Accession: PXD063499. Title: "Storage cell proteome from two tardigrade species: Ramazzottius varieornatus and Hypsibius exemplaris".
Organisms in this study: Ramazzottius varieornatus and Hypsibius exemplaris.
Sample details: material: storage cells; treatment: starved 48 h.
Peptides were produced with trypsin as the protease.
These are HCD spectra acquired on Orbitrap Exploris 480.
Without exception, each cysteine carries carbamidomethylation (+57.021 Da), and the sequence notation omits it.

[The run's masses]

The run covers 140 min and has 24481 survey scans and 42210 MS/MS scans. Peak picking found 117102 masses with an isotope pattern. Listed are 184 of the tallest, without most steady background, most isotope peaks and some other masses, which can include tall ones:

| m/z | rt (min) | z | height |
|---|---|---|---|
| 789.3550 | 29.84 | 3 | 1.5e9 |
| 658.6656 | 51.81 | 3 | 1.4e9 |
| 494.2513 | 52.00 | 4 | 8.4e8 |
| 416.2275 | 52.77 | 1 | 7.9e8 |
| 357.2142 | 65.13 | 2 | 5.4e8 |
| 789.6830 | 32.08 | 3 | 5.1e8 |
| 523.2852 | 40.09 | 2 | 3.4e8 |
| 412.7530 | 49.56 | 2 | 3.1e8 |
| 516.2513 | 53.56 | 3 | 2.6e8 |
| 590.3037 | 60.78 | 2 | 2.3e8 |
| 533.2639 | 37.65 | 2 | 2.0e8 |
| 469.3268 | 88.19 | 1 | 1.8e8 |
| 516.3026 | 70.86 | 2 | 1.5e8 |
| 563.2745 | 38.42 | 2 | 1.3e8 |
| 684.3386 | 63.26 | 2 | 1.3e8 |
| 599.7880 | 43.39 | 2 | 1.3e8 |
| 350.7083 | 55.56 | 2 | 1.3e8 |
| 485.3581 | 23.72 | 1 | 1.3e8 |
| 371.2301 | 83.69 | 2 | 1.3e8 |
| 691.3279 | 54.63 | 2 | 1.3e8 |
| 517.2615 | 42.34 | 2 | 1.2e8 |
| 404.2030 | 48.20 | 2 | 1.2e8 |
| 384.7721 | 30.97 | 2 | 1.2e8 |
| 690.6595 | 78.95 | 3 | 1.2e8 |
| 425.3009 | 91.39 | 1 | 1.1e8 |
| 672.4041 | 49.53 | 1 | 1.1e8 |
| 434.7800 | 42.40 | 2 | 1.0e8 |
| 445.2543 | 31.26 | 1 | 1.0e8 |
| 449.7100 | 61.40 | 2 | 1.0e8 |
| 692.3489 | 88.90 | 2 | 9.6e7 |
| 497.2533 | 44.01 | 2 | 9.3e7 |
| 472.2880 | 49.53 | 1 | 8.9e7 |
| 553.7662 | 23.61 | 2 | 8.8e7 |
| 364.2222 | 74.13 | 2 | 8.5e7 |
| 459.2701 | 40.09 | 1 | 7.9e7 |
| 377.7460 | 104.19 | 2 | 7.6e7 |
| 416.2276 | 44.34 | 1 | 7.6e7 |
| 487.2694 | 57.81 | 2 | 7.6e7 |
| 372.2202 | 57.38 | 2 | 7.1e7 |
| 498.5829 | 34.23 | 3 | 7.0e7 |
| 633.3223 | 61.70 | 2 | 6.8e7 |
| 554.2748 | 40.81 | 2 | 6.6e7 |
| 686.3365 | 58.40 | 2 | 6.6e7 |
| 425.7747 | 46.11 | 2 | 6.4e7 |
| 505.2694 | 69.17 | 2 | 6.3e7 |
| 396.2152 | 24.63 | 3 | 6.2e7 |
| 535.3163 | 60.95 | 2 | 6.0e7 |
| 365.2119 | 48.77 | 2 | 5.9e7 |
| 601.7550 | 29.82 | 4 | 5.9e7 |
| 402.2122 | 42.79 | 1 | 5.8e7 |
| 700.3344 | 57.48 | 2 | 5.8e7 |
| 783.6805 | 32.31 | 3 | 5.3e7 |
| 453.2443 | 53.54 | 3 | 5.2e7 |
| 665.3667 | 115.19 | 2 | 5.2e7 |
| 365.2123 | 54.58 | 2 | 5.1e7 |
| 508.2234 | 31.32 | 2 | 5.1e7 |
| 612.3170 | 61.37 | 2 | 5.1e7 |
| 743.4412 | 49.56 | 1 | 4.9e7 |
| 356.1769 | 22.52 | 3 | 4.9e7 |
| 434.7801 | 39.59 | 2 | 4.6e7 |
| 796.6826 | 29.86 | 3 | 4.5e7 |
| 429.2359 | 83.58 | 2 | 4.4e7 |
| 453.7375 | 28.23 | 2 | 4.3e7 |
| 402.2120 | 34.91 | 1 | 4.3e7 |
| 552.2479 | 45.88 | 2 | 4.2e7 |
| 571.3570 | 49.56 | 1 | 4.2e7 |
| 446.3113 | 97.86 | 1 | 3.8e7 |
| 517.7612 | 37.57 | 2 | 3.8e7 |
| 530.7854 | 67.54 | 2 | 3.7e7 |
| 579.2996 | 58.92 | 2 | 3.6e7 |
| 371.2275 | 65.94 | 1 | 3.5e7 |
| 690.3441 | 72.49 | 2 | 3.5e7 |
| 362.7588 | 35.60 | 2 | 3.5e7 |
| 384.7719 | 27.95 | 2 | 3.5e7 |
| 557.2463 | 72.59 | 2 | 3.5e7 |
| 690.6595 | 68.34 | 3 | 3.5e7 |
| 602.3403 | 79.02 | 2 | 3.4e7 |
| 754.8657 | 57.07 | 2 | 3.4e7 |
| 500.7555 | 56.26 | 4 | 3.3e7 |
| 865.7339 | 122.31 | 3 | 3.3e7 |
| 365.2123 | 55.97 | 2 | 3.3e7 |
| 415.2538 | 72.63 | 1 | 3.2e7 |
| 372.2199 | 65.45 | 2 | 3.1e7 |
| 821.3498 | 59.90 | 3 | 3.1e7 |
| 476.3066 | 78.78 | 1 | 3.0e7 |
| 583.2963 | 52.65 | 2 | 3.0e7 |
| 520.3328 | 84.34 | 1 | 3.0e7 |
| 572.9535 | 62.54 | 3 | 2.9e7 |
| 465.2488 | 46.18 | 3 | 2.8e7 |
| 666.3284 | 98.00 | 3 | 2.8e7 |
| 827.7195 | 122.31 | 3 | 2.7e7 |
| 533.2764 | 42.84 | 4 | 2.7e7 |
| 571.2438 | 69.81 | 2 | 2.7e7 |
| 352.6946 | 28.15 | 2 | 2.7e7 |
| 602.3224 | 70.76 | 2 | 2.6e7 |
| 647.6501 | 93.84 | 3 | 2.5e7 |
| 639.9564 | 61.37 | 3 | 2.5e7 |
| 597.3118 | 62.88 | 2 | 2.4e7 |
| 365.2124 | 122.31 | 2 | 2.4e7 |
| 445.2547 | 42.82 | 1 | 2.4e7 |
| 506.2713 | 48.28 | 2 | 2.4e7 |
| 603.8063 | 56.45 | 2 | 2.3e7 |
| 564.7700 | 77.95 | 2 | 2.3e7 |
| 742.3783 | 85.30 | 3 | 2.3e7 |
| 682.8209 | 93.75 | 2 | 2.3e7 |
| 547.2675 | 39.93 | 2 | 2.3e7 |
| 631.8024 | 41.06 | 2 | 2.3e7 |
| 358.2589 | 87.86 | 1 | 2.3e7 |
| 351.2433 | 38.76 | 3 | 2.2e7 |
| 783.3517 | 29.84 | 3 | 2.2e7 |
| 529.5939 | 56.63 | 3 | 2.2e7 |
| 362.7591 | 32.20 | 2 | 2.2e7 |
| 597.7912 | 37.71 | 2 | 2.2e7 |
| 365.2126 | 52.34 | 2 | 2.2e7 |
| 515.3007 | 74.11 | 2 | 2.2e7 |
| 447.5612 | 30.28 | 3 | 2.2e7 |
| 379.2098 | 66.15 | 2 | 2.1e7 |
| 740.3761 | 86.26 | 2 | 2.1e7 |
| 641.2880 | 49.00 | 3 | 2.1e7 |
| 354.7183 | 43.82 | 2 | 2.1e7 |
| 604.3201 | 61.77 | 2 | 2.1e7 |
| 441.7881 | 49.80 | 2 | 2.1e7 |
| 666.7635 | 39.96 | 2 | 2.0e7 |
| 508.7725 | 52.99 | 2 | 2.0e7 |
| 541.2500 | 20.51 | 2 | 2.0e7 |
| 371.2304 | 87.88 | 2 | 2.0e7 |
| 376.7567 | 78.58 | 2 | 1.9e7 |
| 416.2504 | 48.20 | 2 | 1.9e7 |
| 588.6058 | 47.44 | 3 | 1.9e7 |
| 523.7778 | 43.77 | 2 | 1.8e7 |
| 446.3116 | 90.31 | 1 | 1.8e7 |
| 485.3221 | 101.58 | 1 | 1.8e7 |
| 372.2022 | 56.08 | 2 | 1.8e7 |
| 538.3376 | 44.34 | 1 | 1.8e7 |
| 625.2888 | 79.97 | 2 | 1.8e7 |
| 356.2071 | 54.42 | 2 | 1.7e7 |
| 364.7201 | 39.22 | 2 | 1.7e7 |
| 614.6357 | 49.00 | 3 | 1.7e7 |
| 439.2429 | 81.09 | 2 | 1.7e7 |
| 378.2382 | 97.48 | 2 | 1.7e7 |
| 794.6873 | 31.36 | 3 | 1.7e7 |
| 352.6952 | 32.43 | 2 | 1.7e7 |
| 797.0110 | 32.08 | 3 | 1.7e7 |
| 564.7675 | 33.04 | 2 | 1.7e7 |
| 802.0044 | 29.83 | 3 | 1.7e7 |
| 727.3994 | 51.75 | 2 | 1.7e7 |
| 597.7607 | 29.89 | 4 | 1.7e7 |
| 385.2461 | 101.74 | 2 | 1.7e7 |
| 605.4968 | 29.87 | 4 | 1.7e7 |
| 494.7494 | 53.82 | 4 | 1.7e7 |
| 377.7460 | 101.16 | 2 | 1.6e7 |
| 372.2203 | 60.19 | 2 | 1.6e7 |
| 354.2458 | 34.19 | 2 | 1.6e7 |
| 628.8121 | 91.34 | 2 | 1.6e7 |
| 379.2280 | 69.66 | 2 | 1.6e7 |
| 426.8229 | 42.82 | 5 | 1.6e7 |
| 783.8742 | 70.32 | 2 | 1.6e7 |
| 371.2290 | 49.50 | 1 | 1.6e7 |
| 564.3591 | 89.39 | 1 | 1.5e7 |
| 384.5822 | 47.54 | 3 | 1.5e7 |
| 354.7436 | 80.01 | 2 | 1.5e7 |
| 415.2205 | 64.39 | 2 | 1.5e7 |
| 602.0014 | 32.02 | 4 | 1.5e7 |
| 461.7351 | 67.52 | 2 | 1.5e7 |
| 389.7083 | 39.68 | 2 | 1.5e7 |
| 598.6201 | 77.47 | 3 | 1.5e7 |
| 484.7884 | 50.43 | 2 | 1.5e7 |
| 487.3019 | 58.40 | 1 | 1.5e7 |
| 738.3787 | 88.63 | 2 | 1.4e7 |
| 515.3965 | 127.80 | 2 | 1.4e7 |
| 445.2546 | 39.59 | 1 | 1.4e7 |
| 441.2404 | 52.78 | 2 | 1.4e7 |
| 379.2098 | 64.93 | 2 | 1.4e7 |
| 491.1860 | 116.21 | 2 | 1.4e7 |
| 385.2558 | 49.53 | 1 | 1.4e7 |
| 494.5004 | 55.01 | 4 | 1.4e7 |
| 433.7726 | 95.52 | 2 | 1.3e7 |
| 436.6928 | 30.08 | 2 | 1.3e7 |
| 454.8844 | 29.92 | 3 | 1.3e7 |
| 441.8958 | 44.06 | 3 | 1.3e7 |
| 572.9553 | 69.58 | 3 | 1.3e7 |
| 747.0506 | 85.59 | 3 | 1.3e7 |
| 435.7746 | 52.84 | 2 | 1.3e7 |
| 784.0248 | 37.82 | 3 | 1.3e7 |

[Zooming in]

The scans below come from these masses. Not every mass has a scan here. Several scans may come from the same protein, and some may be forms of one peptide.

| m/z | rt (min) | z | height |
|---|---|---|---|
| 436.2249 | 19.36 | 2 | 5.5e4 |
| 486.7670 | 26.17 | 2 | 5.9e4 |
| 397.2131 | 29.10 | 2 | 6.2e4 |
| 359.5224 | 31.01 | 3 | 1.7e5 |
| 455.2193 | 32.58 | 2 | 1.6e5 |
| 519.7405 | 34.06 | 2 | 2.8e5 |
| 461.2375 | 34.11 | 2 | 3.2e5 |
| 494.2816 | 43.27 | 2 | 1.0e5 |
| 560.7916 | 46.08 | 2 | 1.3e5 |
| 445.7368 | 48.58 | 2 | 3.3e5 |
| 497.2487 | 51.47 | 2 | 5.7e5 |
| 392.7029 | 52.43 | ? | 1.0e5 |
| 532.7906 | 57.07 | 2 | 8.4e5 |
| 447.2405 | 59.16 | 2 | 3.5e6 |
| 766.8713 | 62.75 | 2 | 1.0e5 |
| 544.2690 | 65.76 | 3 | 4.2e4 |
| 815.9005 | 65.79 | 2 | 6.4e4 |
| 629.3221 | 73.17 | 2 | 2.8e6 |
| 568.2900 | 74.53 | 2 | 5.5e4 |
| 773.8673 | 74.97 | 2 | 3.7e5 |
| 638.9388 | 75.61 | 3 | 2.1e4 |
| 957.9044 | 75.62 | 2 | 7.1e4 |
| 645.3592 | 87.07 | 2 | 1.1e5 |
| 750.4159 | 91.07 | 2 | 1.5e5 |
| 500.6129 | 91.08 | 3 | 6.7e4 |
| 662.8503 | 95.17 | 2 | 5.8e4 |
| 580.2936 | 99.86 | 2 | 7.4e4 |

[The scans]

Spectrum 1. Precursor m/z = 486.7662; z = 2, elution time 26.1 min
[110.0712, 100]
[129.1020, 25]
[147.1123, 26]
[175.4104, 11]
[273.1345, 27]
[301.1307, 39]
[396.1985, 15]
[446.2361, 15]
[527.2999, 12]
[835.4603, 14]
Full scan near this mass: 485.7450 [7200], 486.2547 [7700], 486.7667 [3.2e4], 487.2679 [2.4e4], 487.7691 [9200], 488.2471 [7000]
Fragment ions: 147.1123 = y1 +K, 446.2361 = y4 +NGQ, 835.4603 = y7 +YIL, 301.1307 = b2 +HY, 527.2999 = b4 +IL, 129.1020 = y1-18, 396.1985 = b3-18, 273.1345 = a2, 110.0712 = immonium H
Peptide: HYILNGQK
Confidence: almost certain
Source protein: Very long-chain specific acyl-CoA dehydrogenase, mitochondrial (BV898_07952, A0A1W0WS34)

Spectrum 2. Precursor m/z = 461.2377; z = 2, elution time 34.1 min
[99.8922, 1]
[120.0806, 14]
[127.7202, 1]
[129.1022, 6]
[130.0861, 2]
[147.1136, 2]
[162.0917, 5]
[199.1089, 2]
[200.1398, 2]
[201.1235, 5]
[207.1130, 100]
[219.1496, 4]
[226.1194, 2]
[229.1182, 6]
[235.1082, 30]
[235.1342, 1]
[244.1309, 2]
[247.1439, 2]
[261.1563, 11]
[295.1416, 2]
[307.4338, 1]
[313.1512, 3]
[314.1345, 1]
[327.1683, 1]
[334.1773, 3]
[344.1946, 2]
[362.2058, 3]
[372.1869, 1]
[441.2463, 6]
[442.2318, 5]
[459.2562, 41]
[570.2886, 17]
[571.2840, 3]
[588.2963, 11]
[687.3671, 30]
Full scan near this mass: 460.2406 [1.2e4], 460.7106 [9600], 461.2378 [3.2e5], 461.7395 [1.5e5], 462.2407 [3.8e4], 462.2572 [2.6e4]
Fragment ions: 147.1136 = y1 +K, 261.1563 = y2 +N, 362.2058 = y3 +T, 459.2562 = y4 +P, 588.2963 = y5 +E, 687.3671 = y6 +V, 235.1082 = b2 +SF, 334.1773 = b3 +V, 129.1022 = y1-18, 130.0861 = y1-17, 244.1309 = y2-17, 344.1946 = y3-18, 441.2463 = y4-18, 442.2318 = y4-17, 570.2886 = y5-18, 207.1130 = a2, 199.1089 = PT internal, 201.1235 = VE-28 internal, 219.1496 = FV-28 internal, 229.1182 = VE internal, 247.1439 = FV internal, 295.1416 = PTN-18 internal, 313.1512 = PTN internal, 120.0806 = immonium F
Peptide: SFVEPTNK
Confidence: almost certain
Source protein: Very long-chain specific acyl-CoA dehydrogenase, mitochondrial (BV898_07952, A0A1W0WS34)

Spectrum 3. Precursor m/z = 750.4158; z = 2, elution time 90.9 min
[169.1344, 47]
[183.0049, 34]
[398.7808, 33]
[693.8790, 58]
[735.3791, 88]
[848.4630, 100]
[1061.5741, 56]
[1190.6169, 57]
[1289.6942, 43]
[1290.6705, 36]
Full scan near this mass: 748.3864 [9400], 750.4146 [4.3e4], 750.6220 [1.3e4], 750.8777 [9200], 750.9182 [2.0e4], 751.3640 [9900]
Fragment ions: 735.3791 = y8, 848.4630 = y9 +L, 1061.5741 = y11 +NV, 1190.6169 = y12 +E, 1289.6942 = y13 +V, 693.8790 = y14^2 +P
Peptide: IPVENVLGGVGNGFK
Confidence: highly likely
Source protein: Very long-chain specific acyl-CoA dehydrogenase, mitochondrial (BV898_07952, A0A1W0WS34)

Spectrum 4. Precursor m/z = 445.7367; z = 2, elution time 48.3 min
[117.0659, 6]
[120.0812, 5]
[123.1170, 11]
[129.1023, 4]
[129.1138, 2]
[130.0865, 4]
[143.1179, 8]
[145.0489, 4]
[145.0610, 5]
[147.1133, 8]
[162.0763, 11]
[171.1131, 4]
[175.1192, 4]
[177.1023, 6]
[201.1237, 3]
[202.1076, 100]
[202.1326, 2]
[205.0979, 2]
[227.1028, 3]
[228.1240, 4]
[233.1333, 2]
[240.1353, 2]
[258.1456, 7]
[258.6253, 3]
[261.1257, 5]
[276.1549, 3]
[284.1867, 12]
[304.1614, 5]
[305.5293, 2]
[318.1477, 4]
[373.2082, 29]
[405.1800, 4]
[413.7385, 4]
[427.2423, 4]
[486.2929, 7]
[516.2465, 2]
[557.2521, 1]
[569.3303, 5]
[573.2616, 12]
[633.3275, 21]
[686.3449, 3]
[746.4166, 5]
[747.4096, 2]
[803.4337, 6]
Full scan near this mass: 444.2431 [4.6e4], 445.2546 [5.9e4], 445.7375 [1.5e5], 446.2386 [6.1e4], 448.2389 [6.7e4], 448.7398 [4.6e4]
Fragment ions: 147.1133 = y1 +K, 276.1549 = y2 +E, 373.2082 = y3 +P, 486.2929 = y4 +L, 633.3275 = y5 +M[+15.9949], 746.4166 = y6 +I, 803.4337 = y7 +G, 145.0610 = b2 +SG, 258.1456 = b3 +I, 405.1800 = b4 +M[+15.9949], 129.1023 = y1-18, 130.0865 = y1-17, 569.3303 = y5-64, 240.1353 = b3-18, 117.0659 = a2, 413.7385 = precursor-64^2, 318.1477 = GIM[+15.9949] internal
Peptide: SGIM[+15.9949]LPEK
Confidence: almost certain
Source protein: 10 kDa heat shock protein, mitochondrial (RvY_09960-1, A0A1D1VGI4, Ramazzottius varieornatus)

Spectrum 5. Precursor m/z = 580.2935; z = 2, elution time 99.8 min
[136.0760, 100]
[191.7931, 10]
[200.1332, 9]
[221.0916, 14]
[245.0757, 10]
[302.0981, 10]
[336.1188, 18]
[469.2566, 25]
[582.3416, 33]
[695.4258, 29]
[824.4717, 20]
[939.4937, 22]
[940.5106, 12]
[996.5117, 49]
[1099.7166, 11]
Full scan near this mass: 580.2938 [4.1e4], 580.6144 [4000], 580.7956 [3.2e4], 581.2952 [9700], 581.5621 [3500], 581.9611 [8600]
Fragment ions: 469.2566 = y3 +FFR, 582.3416 = y4 +I, 695.4258 = y5 +L, 824.4717 = y6 +E, 939.4937 = y7 +D, 996.5117 = y8 +G, 221.0916 = b2 +YG, 336.1188 = b3 +D, 245.0757 = DE internal, 302.0981 = GDE internal, 136.0760 = immonium Y
Peptide: YGDELIFFR
Confidence: almost certain
Source protein: N-acylethanolamine-hydrolyzing acid amidase (BV898_10055, A0A1W0WL05)

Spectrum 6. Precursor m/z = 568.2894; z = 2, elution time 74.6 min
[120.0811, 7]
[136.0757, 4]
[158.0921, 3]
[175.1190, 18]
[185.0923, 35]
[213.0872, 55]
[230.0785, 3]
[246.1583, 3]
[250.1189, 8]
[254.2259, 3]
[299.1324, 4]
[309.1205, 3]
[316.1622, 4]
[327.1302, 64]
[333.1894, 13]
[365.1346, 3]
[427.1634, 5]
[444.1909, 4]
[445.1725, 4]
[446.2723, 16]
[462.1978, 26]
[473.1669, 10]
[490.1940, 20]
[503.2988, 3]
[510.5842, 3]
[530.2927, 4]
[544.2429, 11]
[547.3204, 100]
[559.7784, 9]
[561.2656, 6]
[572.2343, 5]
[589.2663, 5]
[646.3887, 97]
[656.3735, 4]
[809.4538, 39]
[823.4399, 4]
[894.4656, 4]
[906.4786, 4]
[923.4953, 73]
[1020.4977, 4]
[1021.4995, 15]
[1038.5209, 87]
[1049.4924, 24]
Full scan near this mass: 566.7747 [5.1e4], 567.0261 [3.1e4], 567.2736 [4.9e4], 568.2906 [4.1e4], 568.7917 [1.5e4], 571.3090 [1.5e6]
Fragment ions: 175.1190 = y1 +R, 246.1583 = y2 +A, 333.1894 = y3 +S, 446.2723 = y4 +L, 547.3204 = y5 +T, 646.3887 = y6 +V, 809.4538 = y7 +Y, 923.4953 = y8 +N, 1038.5209 = y9 +D, 213.0872 = b2 +PD, 327.1302 = b3 +N, 490.1940 = b4 +Y, 589.2663 = b5 +V, 158.0921 = y1-17, 316.1622 = y3-17, 530.2927 = y5-17, 1021.4995 = y9-17, 309.1205 = b3-18, 473.1669 = b4-17, 572.2343 = b5-17, 185.0923 = a2, 299.1324 = a3, 462.1978 = a4, 561.2656 = a5, 559.7784 = precursor-17^2, 230.0785 = DN internal, 136.0757 = immonium Y
Peptide: PDNYVTLSAR
Confidence: almost certain
Source protein: N-acylethanolamine-hydrolyzing acid amidase (BV898_10055, A0A1W0WL05)

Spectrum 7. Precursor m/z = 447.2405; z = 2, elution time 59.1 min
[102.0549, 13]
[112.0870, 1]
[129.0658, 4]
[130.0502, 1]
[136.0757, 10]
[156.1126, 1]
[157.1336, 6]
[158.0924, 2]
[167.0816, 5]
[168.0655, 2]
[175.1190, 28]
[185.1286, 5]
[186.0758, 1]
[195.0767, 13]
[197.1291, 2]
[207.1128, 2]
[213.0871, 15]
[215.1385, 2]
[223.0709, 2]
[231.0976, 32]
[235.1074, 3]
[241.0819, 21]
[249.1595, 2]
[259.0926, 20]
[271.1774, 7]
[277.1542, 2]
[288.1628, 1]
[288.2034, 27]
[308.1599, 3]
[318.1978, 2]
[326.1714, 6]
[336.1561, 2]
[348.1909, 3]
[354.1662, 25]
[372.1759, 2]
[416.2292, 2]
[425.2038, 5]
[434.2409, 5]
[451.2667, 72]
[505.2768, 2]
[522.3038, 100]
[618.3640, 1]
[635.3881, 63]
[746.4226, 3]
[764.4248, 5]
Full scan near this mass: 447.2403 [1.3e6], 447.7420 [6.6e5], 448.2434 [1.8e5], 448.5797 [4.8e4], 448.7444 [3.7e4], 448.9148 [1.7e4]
Fragment ions: 175.1190 = y1 +R, 288.2034 = y2 +L, 451.2667 = y3 +Y, 522.3038 = y4 +A, 635.3881 = y5 +L, 318.1978 = y5^2, 764.4248 = y6 +E, 259.0926 = b2 +EE, 372.1759 = b3 +L, 158.0924 = y1-17, 271.1774 = y2-17, 434.2409 = y3-17, 505.2768 = y4-17, 618.3640 = y5-17, 746.4226 = y6-18, 241.0819 = b2-18, 354.1662 = b3-18, 425.2038 = b4-18, 102.0549 = a1, 231.0976 = a2, 157.1336 = LA-28 internal, 185.1286 = LA internal, 207.1128 = AY-28 internal, 235.1074 = AY internal, 249.1595 = YL-28 internal, 277.1542 = YL internal, 348.1909 = LAY internal, 112.0870 = immonium R-17, 136.0757 = immonium Y
Peptide: EELAYLR
Confidence: almost certain

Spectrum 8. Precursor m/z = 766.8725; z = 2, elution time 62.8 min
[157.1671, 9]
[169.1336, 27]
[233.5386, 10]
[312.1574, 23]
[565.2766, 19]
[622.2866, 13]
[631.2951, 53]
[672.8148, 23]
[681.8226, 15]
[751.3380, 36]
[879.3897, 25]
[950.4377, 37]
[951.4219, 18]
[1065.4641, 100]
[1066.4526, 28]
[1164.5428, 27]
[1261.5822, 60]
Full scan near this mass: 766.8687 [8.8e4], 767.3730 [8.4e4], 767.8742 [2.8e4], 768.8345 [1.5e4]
Fragment ions: 565.2766 = y4, 751.3380 = y6 +AD, 879.3897 = y7 +Q, 950.4377 = y8 +A, 1065.4641 = y9 +D, 1164.5428 = y10 +V, 1261.5822 = y11 +P, 631.2951 = y11^2, 681.8226 = y12^2 +T, 622.2866 = y11-18^2, 672.8148 = y12-18^2, 312.1574 = PVD internal
Peptide: IGTPVDAQADDFQR
Confidence: almost certain
Source protein: Probable methylcrotonoyl-CoA carboxylase beta chain, mitochondrial (BV898_00546, A0A1W0XDS2)

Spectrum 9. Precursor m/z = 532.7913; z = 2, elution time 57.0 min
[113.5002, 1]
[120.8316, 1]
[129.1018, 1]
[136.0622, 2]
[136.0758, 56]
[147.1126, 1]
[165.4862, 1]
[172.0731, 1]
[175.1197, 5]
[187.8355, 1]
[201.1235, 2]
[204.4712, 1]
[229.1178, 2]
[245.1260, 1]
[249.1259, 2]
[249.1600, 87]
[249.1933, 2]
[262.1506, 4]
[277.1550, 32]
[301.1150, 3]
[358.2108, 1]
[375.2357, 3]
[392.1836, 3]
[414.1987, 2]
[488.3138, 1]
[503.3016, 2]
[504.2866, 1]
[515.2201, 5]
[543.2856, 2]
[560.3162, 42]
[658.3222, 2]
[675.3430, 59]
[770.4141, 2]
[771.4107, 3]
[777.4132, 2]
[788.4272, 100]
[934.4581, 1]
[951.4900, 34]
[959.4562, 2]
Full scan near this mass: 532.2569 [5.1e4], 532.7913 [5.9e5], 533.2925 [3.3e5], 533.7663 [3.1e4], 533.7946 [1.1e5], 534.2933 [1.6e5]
Fragment ions: 175.1197 = y1 +R, 262.1506 = y2 +S, 375.2357 = y3 +I, 560.3162 = y5 +GQ, 675.3430 = y6 +D, 788.4272 = y7 +I, 951.4900 = y8 +Y, 277.1550 = b2 +IY, 245.1260 = y2-17, 358.2108 = y3-17, 543.2856 = y5-17, 658.3222 = y6-17, 770.4141 = y7-18, 934.4581 = y8-17, 249.1600 = a2, 201.1235 = IS internal, 229.1178 = ID internal, 301.1150 = DGQ internal, 392.1836 = YID internal, 414.1987 = IDGQ internal, 136.0758 = immonium Y
Peptide: IYIDGQISR
Confidence: almost certain
Source protein: N-acylethanolamine-hydrolyzing acid amidase (BV898_10055, A0A1W0WL05)

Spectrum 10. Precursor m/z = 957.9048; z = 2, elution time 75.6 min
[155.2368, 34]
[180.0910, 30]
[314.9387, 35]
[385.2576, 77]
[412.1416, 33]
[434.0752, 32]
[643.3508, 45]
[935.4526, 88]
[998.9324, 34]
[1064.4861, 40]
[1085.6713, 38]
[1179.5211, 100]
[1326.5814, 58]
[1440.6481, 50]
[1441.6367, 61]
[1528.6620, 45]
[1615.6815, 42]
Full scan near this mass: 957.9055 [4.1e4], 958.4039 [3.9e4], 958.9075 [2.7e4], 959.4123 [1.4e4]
Fragment ions: 385.2576 = y3 +PLR, 643.3508 = y5 +EE, 935.4526 = y7 +YE, 1064.4861 = y8 +E, 1179.5211 = y9 +D, 1326.5814 = y10 +F, 1440.6481 = y11 +N
Peptide: GAGDSSNFDEYEEEPLR
Confidence: highly likely
Source protein: cAMP-dependent protein kinase (BV898_14961, A0A9X6NBM5)

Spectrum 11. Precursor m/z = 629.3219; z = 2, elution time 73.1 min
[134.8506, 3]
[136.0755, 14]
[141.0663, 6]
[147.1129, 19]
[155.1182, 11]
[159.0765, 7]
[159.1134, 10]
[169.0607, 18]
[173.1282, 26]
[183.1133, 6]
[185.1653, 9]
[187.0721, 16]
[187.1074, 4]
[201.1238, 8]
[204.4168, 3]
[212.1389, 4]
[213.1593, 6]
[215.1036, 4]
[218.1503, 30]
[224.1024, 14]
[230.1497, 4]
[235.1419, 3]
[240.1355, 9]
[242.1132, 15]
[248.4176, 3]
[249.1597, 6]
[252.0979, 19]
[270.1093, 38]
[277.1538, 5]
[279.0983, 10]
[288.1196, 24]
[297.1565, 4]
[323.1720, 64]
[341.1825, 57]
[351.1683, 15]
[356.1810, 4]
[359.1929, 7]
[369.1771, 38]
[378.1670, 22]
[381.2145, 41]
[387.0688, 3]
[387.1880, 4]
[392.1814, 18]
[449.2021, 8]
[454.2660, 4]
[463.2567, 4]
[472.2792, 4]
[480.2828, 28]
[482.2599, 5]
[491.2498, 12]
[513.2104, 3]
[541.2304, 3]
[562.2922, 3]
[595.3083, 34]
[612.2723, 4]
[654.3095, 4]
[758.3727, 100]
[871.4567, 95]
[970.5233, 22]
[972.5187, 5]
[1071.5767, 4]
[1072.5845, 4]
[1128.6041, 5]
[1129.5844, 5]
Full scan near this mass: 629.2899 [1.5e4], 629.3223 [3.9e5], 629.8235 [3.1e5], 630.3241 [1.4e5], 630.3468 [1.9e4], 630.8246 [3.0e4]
Fragment ions: 147.1129 = y1 +K, 218.1503 = y2 +A, 381.2145 = y3 +Y, 480.2828 = y4 +V, 595.3083 = y5 +D, 758.3727 = y6 +Y, 871.4567 = y7 +L, 970.5233 = y8 +V, 1071.5767 = y9 +T, 1128.6041 = y10 +G, 187.0721 = b2 +EG, 288.1196 = b3 +T, 387.1880 = b4 +V, 201.1238 = y2-17, 463.2567 = y4-17, 169.0607 = b2-18, 270.1093 = b3-18, 369.1771 = b4-18, 482.2599 = b5-18, 159.0765 = a2, 359.1929 = a4, 185.1653 = VL-28 internal, 187.1074 = DV-28 internal, 213.1593 = VL internal, 215.1036 = DV internal, 249.1597 = LY-28 internal, 277.1538 = LY internal, 279.0983 = YD internal, 378.1670 = YDV internal, 392.1814 = LYD internal, 449.2021 = DVYA internal, 491.2498 = VLYD internal, 541.2304 = YDVY internal, 136.0755 = immonium Y, 1072.5845 = y9 13C
Peptide: EGTVLYDVYAK
Confidence: almost certain
Source protein: N-acylethanolamine-hydrolyzing acid amidase (BV898_10055, A0A1W0WL05)

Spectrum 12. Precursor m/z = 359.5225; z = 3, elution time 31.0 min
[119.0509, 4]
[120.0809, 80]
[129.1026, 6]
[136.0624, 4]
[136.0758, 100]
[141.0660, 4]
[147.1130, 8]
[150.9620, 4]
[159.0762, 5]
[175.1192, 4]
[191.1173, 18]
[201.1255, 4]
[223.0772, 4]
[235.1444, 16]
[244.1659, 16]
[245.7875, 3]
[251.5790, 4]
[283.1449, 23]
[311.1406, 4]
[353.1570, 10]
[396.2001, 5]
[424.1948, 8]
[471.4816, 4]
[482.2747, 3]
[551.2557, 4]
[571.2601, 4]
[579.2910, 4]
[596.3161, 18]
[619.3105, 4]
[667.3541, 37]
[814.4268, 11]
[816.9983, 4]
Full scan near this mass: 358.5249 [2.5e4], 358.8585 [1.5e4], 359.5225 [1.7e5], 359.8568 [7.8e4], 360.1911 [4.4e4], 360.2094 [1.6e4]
Fragment ions: 147.1130 = y1 +K, 244.1659 = y2 +P, 191.1173 = y3^2 +H, 482.2747 = y4 +T, 596.3161 = y5 +N, 667.3541 = y6 +A, 814.4268 = y7 +F, 129.1026 = y1-18, 579.2910 = y5-17, 235.1444 = a2, 283.1449 = YF-28 internal, 311.1406 = YF internal, 353.1570 = NTH internal, 424.1948 = ANTH internal, 120.0809 = immonium F, 136.0758 = immonium Y
Peptide: VYFANTHPK
Confidence: almost certain
Source protein: NADH-cytochrome b5 reductase (RvY_03918-1, A0A1D1UZ15, Ramazzottius varieornatus)

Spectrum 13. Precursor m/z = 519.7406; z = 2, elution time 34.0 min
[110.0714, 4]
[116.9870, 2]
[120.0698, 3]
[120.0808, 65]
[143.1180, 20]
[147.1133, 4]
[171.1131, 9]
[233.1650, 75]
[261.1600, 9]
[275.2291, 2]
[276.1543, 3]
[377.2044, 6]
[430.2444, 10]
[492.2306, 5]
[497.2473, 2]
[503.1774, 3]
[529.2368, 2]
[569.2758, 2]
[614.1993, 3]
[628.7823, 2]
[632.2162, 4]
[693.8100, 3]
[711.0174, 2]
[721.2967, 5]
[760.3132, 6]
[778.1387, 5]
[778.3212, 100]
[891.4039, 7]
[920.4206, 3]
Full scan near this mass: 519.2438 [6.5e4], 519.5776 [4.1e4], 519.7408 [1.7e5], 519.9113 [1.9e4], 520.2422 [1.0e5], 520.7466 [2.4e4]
Fragment ions: 147.1133 = y1 +K, 276.1543 = y2 +E, 377.2044 = y3 +T, 492.2306 = y4 +D, 721.2967 = y7 +GGD, 778.3212 = y8 +G, 891.4039 = y9 +I, 261.1600 = b2 +FI, 760.3132 = y8-18, 529.2368 = b6-18, 233.1650 = a2, 143.1180 = IG-28 internal, 171.1131 = IG internal, 120.0808 = immonium F
Peptide: FIGGGDDTEK
Confidence: almost certain
Source protein: Glutaredoxin-2, mitochondrial (BV898_02520, A0A1W0X8D4)

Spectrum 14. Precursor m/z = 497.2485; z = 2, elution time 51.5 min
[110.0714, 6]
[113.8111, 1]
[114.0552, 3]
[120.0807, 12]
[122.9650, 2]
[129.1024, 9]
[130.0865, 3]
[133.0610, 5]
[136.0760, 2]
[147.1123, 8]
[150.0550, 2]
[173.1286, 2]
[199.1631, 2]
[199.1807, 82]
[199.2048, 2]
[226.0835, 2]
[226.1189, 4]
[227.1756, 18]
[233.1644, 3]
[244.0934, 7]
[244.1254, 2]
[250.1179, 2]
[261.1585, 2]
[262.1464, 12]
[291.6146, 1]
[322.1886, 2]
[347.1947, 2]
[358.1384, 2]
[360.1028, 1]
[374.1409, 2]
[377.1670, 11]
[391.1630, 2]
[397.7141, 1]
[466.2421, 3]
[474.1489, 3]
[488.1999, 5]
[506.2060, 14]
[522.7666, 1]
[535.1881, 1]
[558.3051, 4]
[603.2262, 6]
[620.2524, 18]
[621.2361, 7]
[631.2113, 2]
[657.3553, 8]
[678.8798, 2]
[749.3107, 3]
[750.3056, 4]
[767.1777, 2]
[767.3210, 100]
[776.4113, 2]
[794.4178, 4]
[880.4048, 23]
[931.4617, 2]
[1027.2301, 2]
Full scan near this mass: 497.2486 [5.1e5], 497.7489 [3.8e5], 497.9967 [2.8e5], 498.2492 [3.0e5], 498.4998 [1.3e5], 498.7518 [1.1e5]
Fragment ions: 147.1123 = y1 +K, 377.1670 = y3 +DD, 506.2060 = y4 +E, 620.2524 = y5 +N, 767.3210 = y6 +F, 880.4048 = y7 +I, 227.1756 = b2 +II, 129.1024 = y1-18, 130.0865 = y1-17, 488.1999 = y4-18, 603.2262 = y5-17, 749.3107 = y6-18, 199.1807 = a2, 226.0835 = NE-18 internal, 233.1644 = IF-28 internal, 244.0934 = NE internal, 261.1585 = IF internal, 360.1028 = EDD internal, 391.1630 = FNE internal, 474.1489 = NEDD internal, 120.0807 = immonium F
Peptide: IIFNEDDK
Confidence: almost certain
Source protein: glutathione transferase (BV898_13219, A0A1W0WBF7)

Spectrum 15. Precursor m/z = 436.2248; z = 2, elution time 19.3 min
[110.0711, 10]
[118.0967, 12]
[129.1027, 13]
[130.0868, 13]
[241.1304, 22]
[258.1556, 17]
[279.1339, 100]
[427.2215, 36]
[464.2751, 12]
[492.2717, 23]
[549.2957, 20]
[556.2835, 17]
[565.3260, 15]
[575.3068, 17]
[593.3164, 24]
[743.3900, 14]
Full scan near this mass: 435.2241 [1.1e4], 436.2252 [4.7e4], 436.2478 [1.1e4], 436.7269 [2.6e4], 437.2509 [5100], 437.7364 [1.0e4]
Fragment ions: 279.1339 = y2 +PY, 258.1556 = b2 +TR, 492.2717 = b4 +PH, 593.3164 = b5 +T, 241.1304 = b2-17, 575.3068 = b5-18, 464.2751 = a4, 427.2215 = precursor-18^2, 110.0711 = immonium H
Peptide: TRPHTPY
Confidence: highly likely
Source protein: glutathione transferase (BV898_13219, A0A1W0WBF7)

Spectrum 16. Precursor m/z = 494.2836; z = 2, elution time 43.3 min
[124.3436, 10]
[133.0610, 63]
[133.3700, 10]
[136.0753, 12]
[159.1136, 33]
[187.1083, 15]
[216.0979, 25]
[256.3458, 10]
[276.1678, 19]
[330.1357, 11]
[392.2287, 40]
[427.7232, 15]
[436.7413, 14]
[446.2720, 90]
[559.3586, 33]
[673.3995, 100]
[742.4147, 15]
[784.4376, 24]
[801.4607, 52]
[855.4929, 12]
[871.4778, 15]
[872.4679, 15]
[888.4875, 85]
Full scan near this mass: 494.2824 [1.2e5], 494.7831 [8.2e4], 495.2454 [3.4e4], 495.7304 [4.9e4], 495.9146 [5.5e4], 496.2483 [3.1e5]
Fragment ions: 276.1678 = y2 +TR, 446.2720 = y4 +GL, 559.3586 = y5 +L, 673.3995 = y6 +N, 801.4607 = y7 +Q, 888.4875 = y8 +S, 187.1083 = b2 +VS, 784.4376 = y7-17, 392.2287 = y7-18^2, 159.1136 = a2, 216.0979 = SQ internal
Peptide: VSQNLGLTR
Confidence: almost certain
Source protein: Very long-chain specific acyl-CoA dehydrogenase, mitochondrial (BV898_07952, A0A1W0WS34)

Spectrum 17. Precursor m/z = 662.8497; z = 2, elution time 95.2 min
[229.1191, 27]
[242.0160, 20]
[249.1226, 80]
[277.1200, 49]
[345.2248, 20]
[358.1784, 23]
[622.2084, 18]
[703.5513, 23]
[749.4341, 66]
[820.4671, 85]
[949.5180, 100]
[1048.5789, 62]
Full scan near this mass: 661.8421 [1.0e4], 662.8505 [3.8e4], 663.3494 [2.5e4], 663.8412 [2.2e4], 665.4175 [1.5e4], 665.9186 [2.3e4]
Fragment ions: 345.2248 = y3 +IGR, 749.4341 = y7, 820.4671 = y8 +A, 949.5180 = y9 +E, 1048.5789 = y10 +V, 277.1200 = b2 +EF, 358.1784 = b3-18, 249.1226 = a2, 229.1191 = VE internal
Peptide: EFVEASFAVIGR
Confidence: highly likely
Source protein: GDP-mannose 4,6 dehydratase (BV898_15402, A0A9X6RKB1)

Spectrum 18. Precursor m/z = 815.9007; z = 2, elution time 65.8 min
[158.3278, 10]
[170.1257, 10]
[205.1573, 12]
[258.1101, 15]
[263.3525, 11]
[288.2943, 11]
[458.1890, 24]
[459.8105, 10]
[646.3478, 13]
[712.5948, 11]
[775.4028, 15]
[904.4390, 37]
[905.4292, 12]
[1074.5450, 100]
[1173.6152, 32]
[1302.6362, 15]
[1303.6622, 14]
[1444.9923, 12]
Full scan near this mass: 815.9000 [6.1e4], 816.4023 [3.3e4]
Fragment ions: 646.3478 = y6, 775.4028 = y7 +E, 904.4390 = y8 +E, 1074.5450 = y10 +GI, 1173.6152 = y11 +V, 458.1890 = b4, 258.1101 = EQ internal
Peptide: AEQEVGIEEGSDIVR
Confidence: highly likely
Source protein: GDP-mannose 4,6 dehydratase (BV898_15402, A0A9X6RKB1)

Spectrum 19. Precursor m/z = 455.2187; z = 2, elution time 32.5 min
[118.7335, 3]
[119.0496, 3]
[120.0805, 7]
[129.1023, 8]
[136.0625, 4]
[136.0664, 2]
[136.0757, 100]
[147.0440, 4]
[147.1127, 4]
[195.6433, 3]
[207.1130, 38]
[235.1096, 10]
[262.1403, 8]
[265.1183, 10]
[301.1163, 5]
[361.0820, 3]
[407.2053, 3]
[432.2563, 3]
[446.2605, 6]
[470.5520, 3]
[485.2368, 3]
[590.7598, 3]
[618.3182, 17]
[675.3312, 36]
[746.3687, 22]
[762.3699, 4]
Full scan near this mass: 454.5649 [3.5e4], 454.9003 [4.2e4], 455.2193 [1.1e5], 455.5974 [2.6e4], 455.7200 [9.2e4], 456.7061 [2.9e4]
Fragment ions: 147.1127 = y1 +K, 262.1403 = y2 +D, 446.2605 = y4 +AL, 618.3182 = y6 +GD, 675.3312 = y7 +G, 746.3687 = y8 +A, 235.1096 = b2 +YA, 129.1023 = y1-18, 207.1130 = a2, 301.1163 = AGGD internal, 136.0757 = immonium Y
Peptide: YAGGDALDK
Confidence: almost certain
Source protein: Tardigrade-unique protein with predicted mitochondria targeting peptide 2 (ATPM2, A0A0E4AW71, Ramazzottius varieornatus)

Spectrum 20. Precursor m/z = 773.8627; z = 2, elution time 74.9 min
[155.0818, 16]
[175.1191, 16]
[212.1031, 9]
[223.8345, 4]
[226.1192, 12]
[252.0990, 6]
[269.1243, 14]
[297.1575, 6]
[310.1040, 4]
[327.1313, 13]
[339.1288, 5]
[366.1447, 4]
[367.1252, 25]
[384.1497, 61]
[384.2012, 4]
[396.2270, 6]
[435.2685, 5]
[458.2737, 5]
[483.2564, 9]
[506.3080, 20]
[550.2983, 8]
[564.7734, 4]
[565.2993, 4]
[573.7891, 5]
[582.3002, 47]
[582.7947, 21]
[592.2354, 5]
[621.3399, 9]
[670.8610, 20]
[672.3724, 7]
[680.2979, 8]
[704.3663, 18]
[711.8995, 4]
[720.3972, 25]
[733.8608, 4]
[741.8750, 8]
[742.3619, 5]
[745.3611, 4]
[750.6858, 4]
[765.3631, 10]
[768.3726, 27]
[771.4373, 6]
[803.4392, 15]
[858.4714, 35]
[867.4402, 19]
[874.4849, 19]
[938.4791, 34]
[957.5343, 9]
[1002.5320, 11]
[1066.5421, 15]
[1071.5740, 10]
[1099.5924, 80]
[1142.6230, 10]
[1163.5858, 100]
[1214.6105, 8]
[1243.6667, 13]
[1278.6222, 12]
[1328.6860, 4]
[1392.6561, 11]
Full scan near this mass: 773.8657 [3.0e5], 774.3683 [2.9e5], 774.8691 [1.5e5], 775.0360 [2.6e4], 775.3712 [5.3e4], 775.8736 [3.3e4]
Fragment ions: 175.1191 = y1 +R, 435.2685 = y3 +FI, 506.3080 = y4 +A, 621.3399 = y5 +D, 768.3726 = y6 +M[+15.9949], 867.4402 = y7 +V, 938.4791 = y8 +A, 1066.5421 = y9 +Q, 1163.5858 = y10 +P, 582.3002 = y10^2, 1278.6222 = y11 +D, 1392.6561 = y12 +N, 745.3611 = y13^2 +P, 155.0818 = b2 +GP, 269.1243 = b3 +N, 384.1497 = b4 +D, 680.2979 = b7 +PQA, 803.4392 = y7-64, 874.4849 = y8-64, 1002.5320 = y9-64, 1099.5924 = y10-64, 550.2983 = y10-64^2, 573.7891 = y10-17^2, 1214.6105 = y11-64, 252.0990 = b3-17, 366.1447 = b4-18, 367.1252 = b4-17, 592.2354 = b6-17, 741.8750 = precursor-64^2, 765.3631 = precursor-17^2, 212.1031 = PN internal, 226.1192 = PQ internal, 297.1575 = PQA internal, 327.1313 = PND internal, 396.2270 = PQAV internal
Peptide: GPNDPQAVM[+15.9949]DAFIR
Confidence: highly likely
Source protein: N-acylethanolamine-hydrolyzing acid amidase (BV898_10055, A0A1W0WL05)

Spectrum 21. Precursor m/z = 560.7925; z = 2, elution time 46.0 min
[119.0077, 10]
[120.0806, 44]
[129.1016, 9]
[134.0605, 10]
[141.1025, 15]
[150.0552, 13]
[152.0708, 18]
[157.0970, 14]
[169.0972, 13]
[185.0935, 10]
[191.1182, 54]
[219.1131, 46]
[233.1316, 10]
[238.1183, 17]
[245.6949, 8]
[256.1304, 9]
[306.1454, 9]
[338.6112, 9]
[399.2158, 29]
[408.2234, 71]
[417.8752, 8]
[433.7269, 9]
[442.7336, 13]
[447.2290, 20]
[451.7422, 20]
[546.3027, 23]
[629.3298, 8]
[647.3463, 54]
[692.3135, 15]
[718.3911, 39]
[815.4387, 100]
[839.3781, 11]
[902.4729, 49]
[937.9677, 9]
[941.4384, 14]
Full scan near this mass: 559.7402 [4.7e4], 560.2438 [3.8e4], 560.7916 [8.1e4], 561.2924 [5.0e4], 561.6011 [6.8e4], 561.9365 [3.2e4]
Fragment ions: 447.2290 = y4, 546.3027 = y5 +V, 647.3463 = y6 +T, 718.3911 = y7 +A, 815.4387 = y8 +P, 408.2234 = y8^2, 902.4729 = y9 +S, 451.7422 = y9^2, 219.1131 = b2 +AF, 306.1454 = b3 +S, 629.3298 = y6-18, 399.2158 = y8-18^2, 442.7336 = y9-18^2, 191.1182 = a2, 141.1025 = PA-28 internal, 157.0970 = SP-28 internal, 169.0972 = PA internal, 185.0935 = SP internal, 238.1183 = SPA-18 internal, 256.1304 = SPA internal, 120.0806 = immonium F
Peptide: AFSPATVNTGR
Confidence: almost certain
Source protein: Protein transport protein Sec61 subunit alpha isoform B (BV898_01246, A0A1W0XC14)

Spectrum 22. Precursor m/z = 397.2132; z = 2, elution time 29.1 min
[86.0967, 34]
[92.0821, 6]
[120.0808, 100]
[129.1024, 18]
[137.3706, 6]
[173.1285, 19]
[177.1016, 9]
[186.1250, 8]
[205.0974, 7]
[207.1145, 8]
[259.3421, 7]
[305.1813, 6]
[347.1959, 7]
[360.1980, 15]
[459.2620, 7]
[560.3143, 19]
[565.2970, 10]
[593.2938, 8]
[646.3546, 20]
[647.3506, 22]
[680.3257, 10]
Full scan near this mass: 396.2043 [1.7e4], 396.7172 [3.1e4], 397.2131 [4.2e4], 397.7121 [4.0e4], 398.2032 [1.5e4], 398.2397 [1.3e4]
Fragment ions: none
Peptide: none found

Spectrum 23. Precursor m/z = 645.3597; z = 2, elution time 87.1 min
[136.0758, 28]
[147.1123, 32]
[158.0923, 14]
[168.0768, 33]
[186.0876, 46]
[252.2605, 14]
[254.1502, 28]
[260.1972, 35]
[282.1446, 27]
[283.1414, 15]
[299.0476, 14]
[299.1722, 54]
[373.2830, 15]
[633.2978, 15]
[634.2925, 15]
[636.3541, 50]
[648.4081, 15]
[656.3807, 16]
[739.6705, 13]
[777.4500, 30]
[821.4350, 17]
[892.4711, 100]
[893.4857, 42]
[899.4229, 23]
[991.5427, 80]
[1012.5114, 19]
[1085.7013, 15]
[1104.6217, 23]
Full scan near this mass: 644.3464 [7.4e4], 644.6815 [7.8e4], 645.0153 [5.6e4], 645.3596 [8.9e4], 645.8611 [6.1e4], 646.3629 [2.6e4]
Fragment ions: 147.1123 = y1 +K, 260.1972 = y2 +L, 373.2830 = y3 +I, 648.4081 = y5 +QF, 777.4500 = y6 +E, 892.4711 = y7 +D, 991.5427 = y8 +V, 1104.6217 = y9 +I, 186.0876 = b2 +QG, 299.1722 = b3 +I, 168.0768 = b2-18, 282.1446 = b3-17, 899.4229 = b8-18, 1012.5114 = b9-18, 158.0923 = a2, 636.3541 = precursor-18^2
Peptide: QGIVDEQFILK
Confidence: almost certain
Source protein: Very long-chain specific acyl-CoA dehydrogenase, mitochondrial (BV898_07952, A0A1W0WS34)

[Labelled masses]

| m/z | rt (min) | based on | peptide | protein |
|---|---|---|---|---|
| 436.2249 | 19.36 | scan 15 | TRPHTPY | glutathione transferase (A0A1W0WBF7) |
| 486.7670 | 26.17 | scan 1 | HYILNGQK | Very long-chain specific acyl-CoA dehydrogenase, mitochondrial (A0A1W0WS34) |
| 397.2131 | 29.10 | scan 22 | unassigned | - |
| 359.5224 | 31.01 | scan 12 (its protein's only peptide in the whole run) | VYFANTHPK | NADH-cytochrome b5 reductase (A0A1D1UZ15) (rests on one peptide) |
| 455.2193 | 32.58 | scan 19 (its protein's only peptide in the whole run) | YAGGDALDK | ATPM2 (rests on one peptide) |
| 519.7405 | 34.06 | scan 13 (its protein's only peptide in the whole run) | FIGGGDDTEK | Glutaredoxin-2, mitochondrial (A0A1W0X8D4) (rests on one peptide) |
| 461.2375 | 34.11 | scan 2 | SFVEPTNK | Very long-chain specific acyl-CoA dehydrogenase, mitochondrial (A0A1W0WS34) |
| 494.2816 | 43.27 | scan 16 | VSQNLGLTR | Very long-chain specific acyl-CoA dehydrogenase, mitochondrial (A0A1W0WS34) |
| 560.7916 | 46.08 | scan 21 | AFSPATVNTGR | Protein transport protein Sec61 subunit alpha isoform B (A0A1W0XC14) |
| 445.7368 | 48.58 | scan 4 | SGIM[+15.9949]LPEK | 10 kDa heat shock protein, mitochondrial (A0A1D1VGI4) |
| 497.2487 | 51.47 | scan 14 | IIFNEDDK | glutathione transferase (A0A1W0WBF7) |
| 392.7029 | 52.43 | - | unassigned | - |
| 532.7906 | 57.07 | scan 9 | IYIDGQISR | N-acylethanolamine-hydrolyzing acid amidase (A0A1W0WL05) |
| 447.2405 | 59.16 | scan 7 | EELAYLR | - |
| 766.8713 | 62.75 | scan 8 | IGTPVDAQADDFQR | Probable methylcrotonoyl-CoA carboxylase beta chain, mitochondrial (A0A1W0XDS2) |
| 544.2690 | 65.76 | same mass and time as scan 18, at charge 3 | AEQEVGIEEGSDIVR | GDP-mannose 4,6 dehydratase (A0A9X6RKB1) |
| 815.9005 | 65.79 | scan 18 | AEQEVGIEEGSDIVR | GDP-mannose 4,6 dehydratase (A0A9X6RKB1) |
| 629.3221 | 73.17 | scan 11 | EGTVLYDVYAK | N-acylethanolamine-hydrolyzing acid amidase (A0A1W0WL05) |
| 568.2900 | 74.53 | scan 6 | PDNYVTLSAR | N-acylethanolamine-hydrolyzing acid amidase (A0A1W0WL05) |
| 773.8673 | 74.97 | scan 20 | GPNDPQAVM[+15.9949]DAFIR | N-acylethanolamine-hydrolyzing acid amidase (A0A1W0WL05) |
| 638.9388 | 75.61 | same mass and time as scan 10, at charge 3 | GAGDSSNFDEYEEEPLR | cAMP-dependent protein kinase (A0A9X6NBM5) |
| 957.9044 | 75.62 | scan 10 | GAGDSSNFDEYEEEPLR | cAMP-dependent protein kinase (A0A9X6NBM5) |
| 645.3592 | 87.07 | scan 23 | QGIVDEQFILK | Very long-chain specific acyl-CoA dehydrogenase, mitochondrial (A0A1W0WS34) |
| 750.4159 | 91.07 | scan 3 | IPVENVLGGVGNGFK | Very long-chain specific acyl-CoA dehydrogenase, mitochondrial (A0A1W0WS34) |
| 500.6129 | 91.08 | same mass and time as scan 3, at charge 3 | IPVENVLGGVGNGFK | Very long-chain specific acyl-CoA dehydrogenase, mitochondrial (A0A1W0WS34) |
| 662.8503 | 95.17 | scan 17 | EFVEASFAVIGR | GDP-mannose 4,6 dehydratase (A0A9X6RKB1) |
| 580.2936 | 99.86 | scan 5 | YGDELIFFR | N-acylethanolamine-hydrolyzing acid amidase (A0A1W0WL05) |

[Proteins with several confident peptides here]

- Scans 1, 2, 3, 16 and 23: 5 peptides of Very long-chain specific acyl-CoA dehydrogenase, mitochondrial (BV898_07952, A0A1W0WS34). These scans cover residues 125-132, 261-268, 336-350, 576-586 and 634-642 of its 674 residues.
- Scans 5, 6, 9, 11 and 20: 5 peptides of N-acylethanolamine-hydrolyzing acid amidase (BV898_10055, A0A1W0WL05). These scans cover residues 22-31, 148-156, 185-198, 270-280 and 305-313 of its 321 residues.
- Scans 14 and 15: 2 peptides of glutathione transferase (BV898_13219, A0A1W0WBF7). These scans cover residues 106-113 and 203-209 of its 209 residues.
- Scans 17 and 18: 2 peptides of GDP-mannose 4,6 dehydratase (BV898_15402, A0A9X6RKB1). These scans cover residues 423-434 and 442-456 of its 640 residues.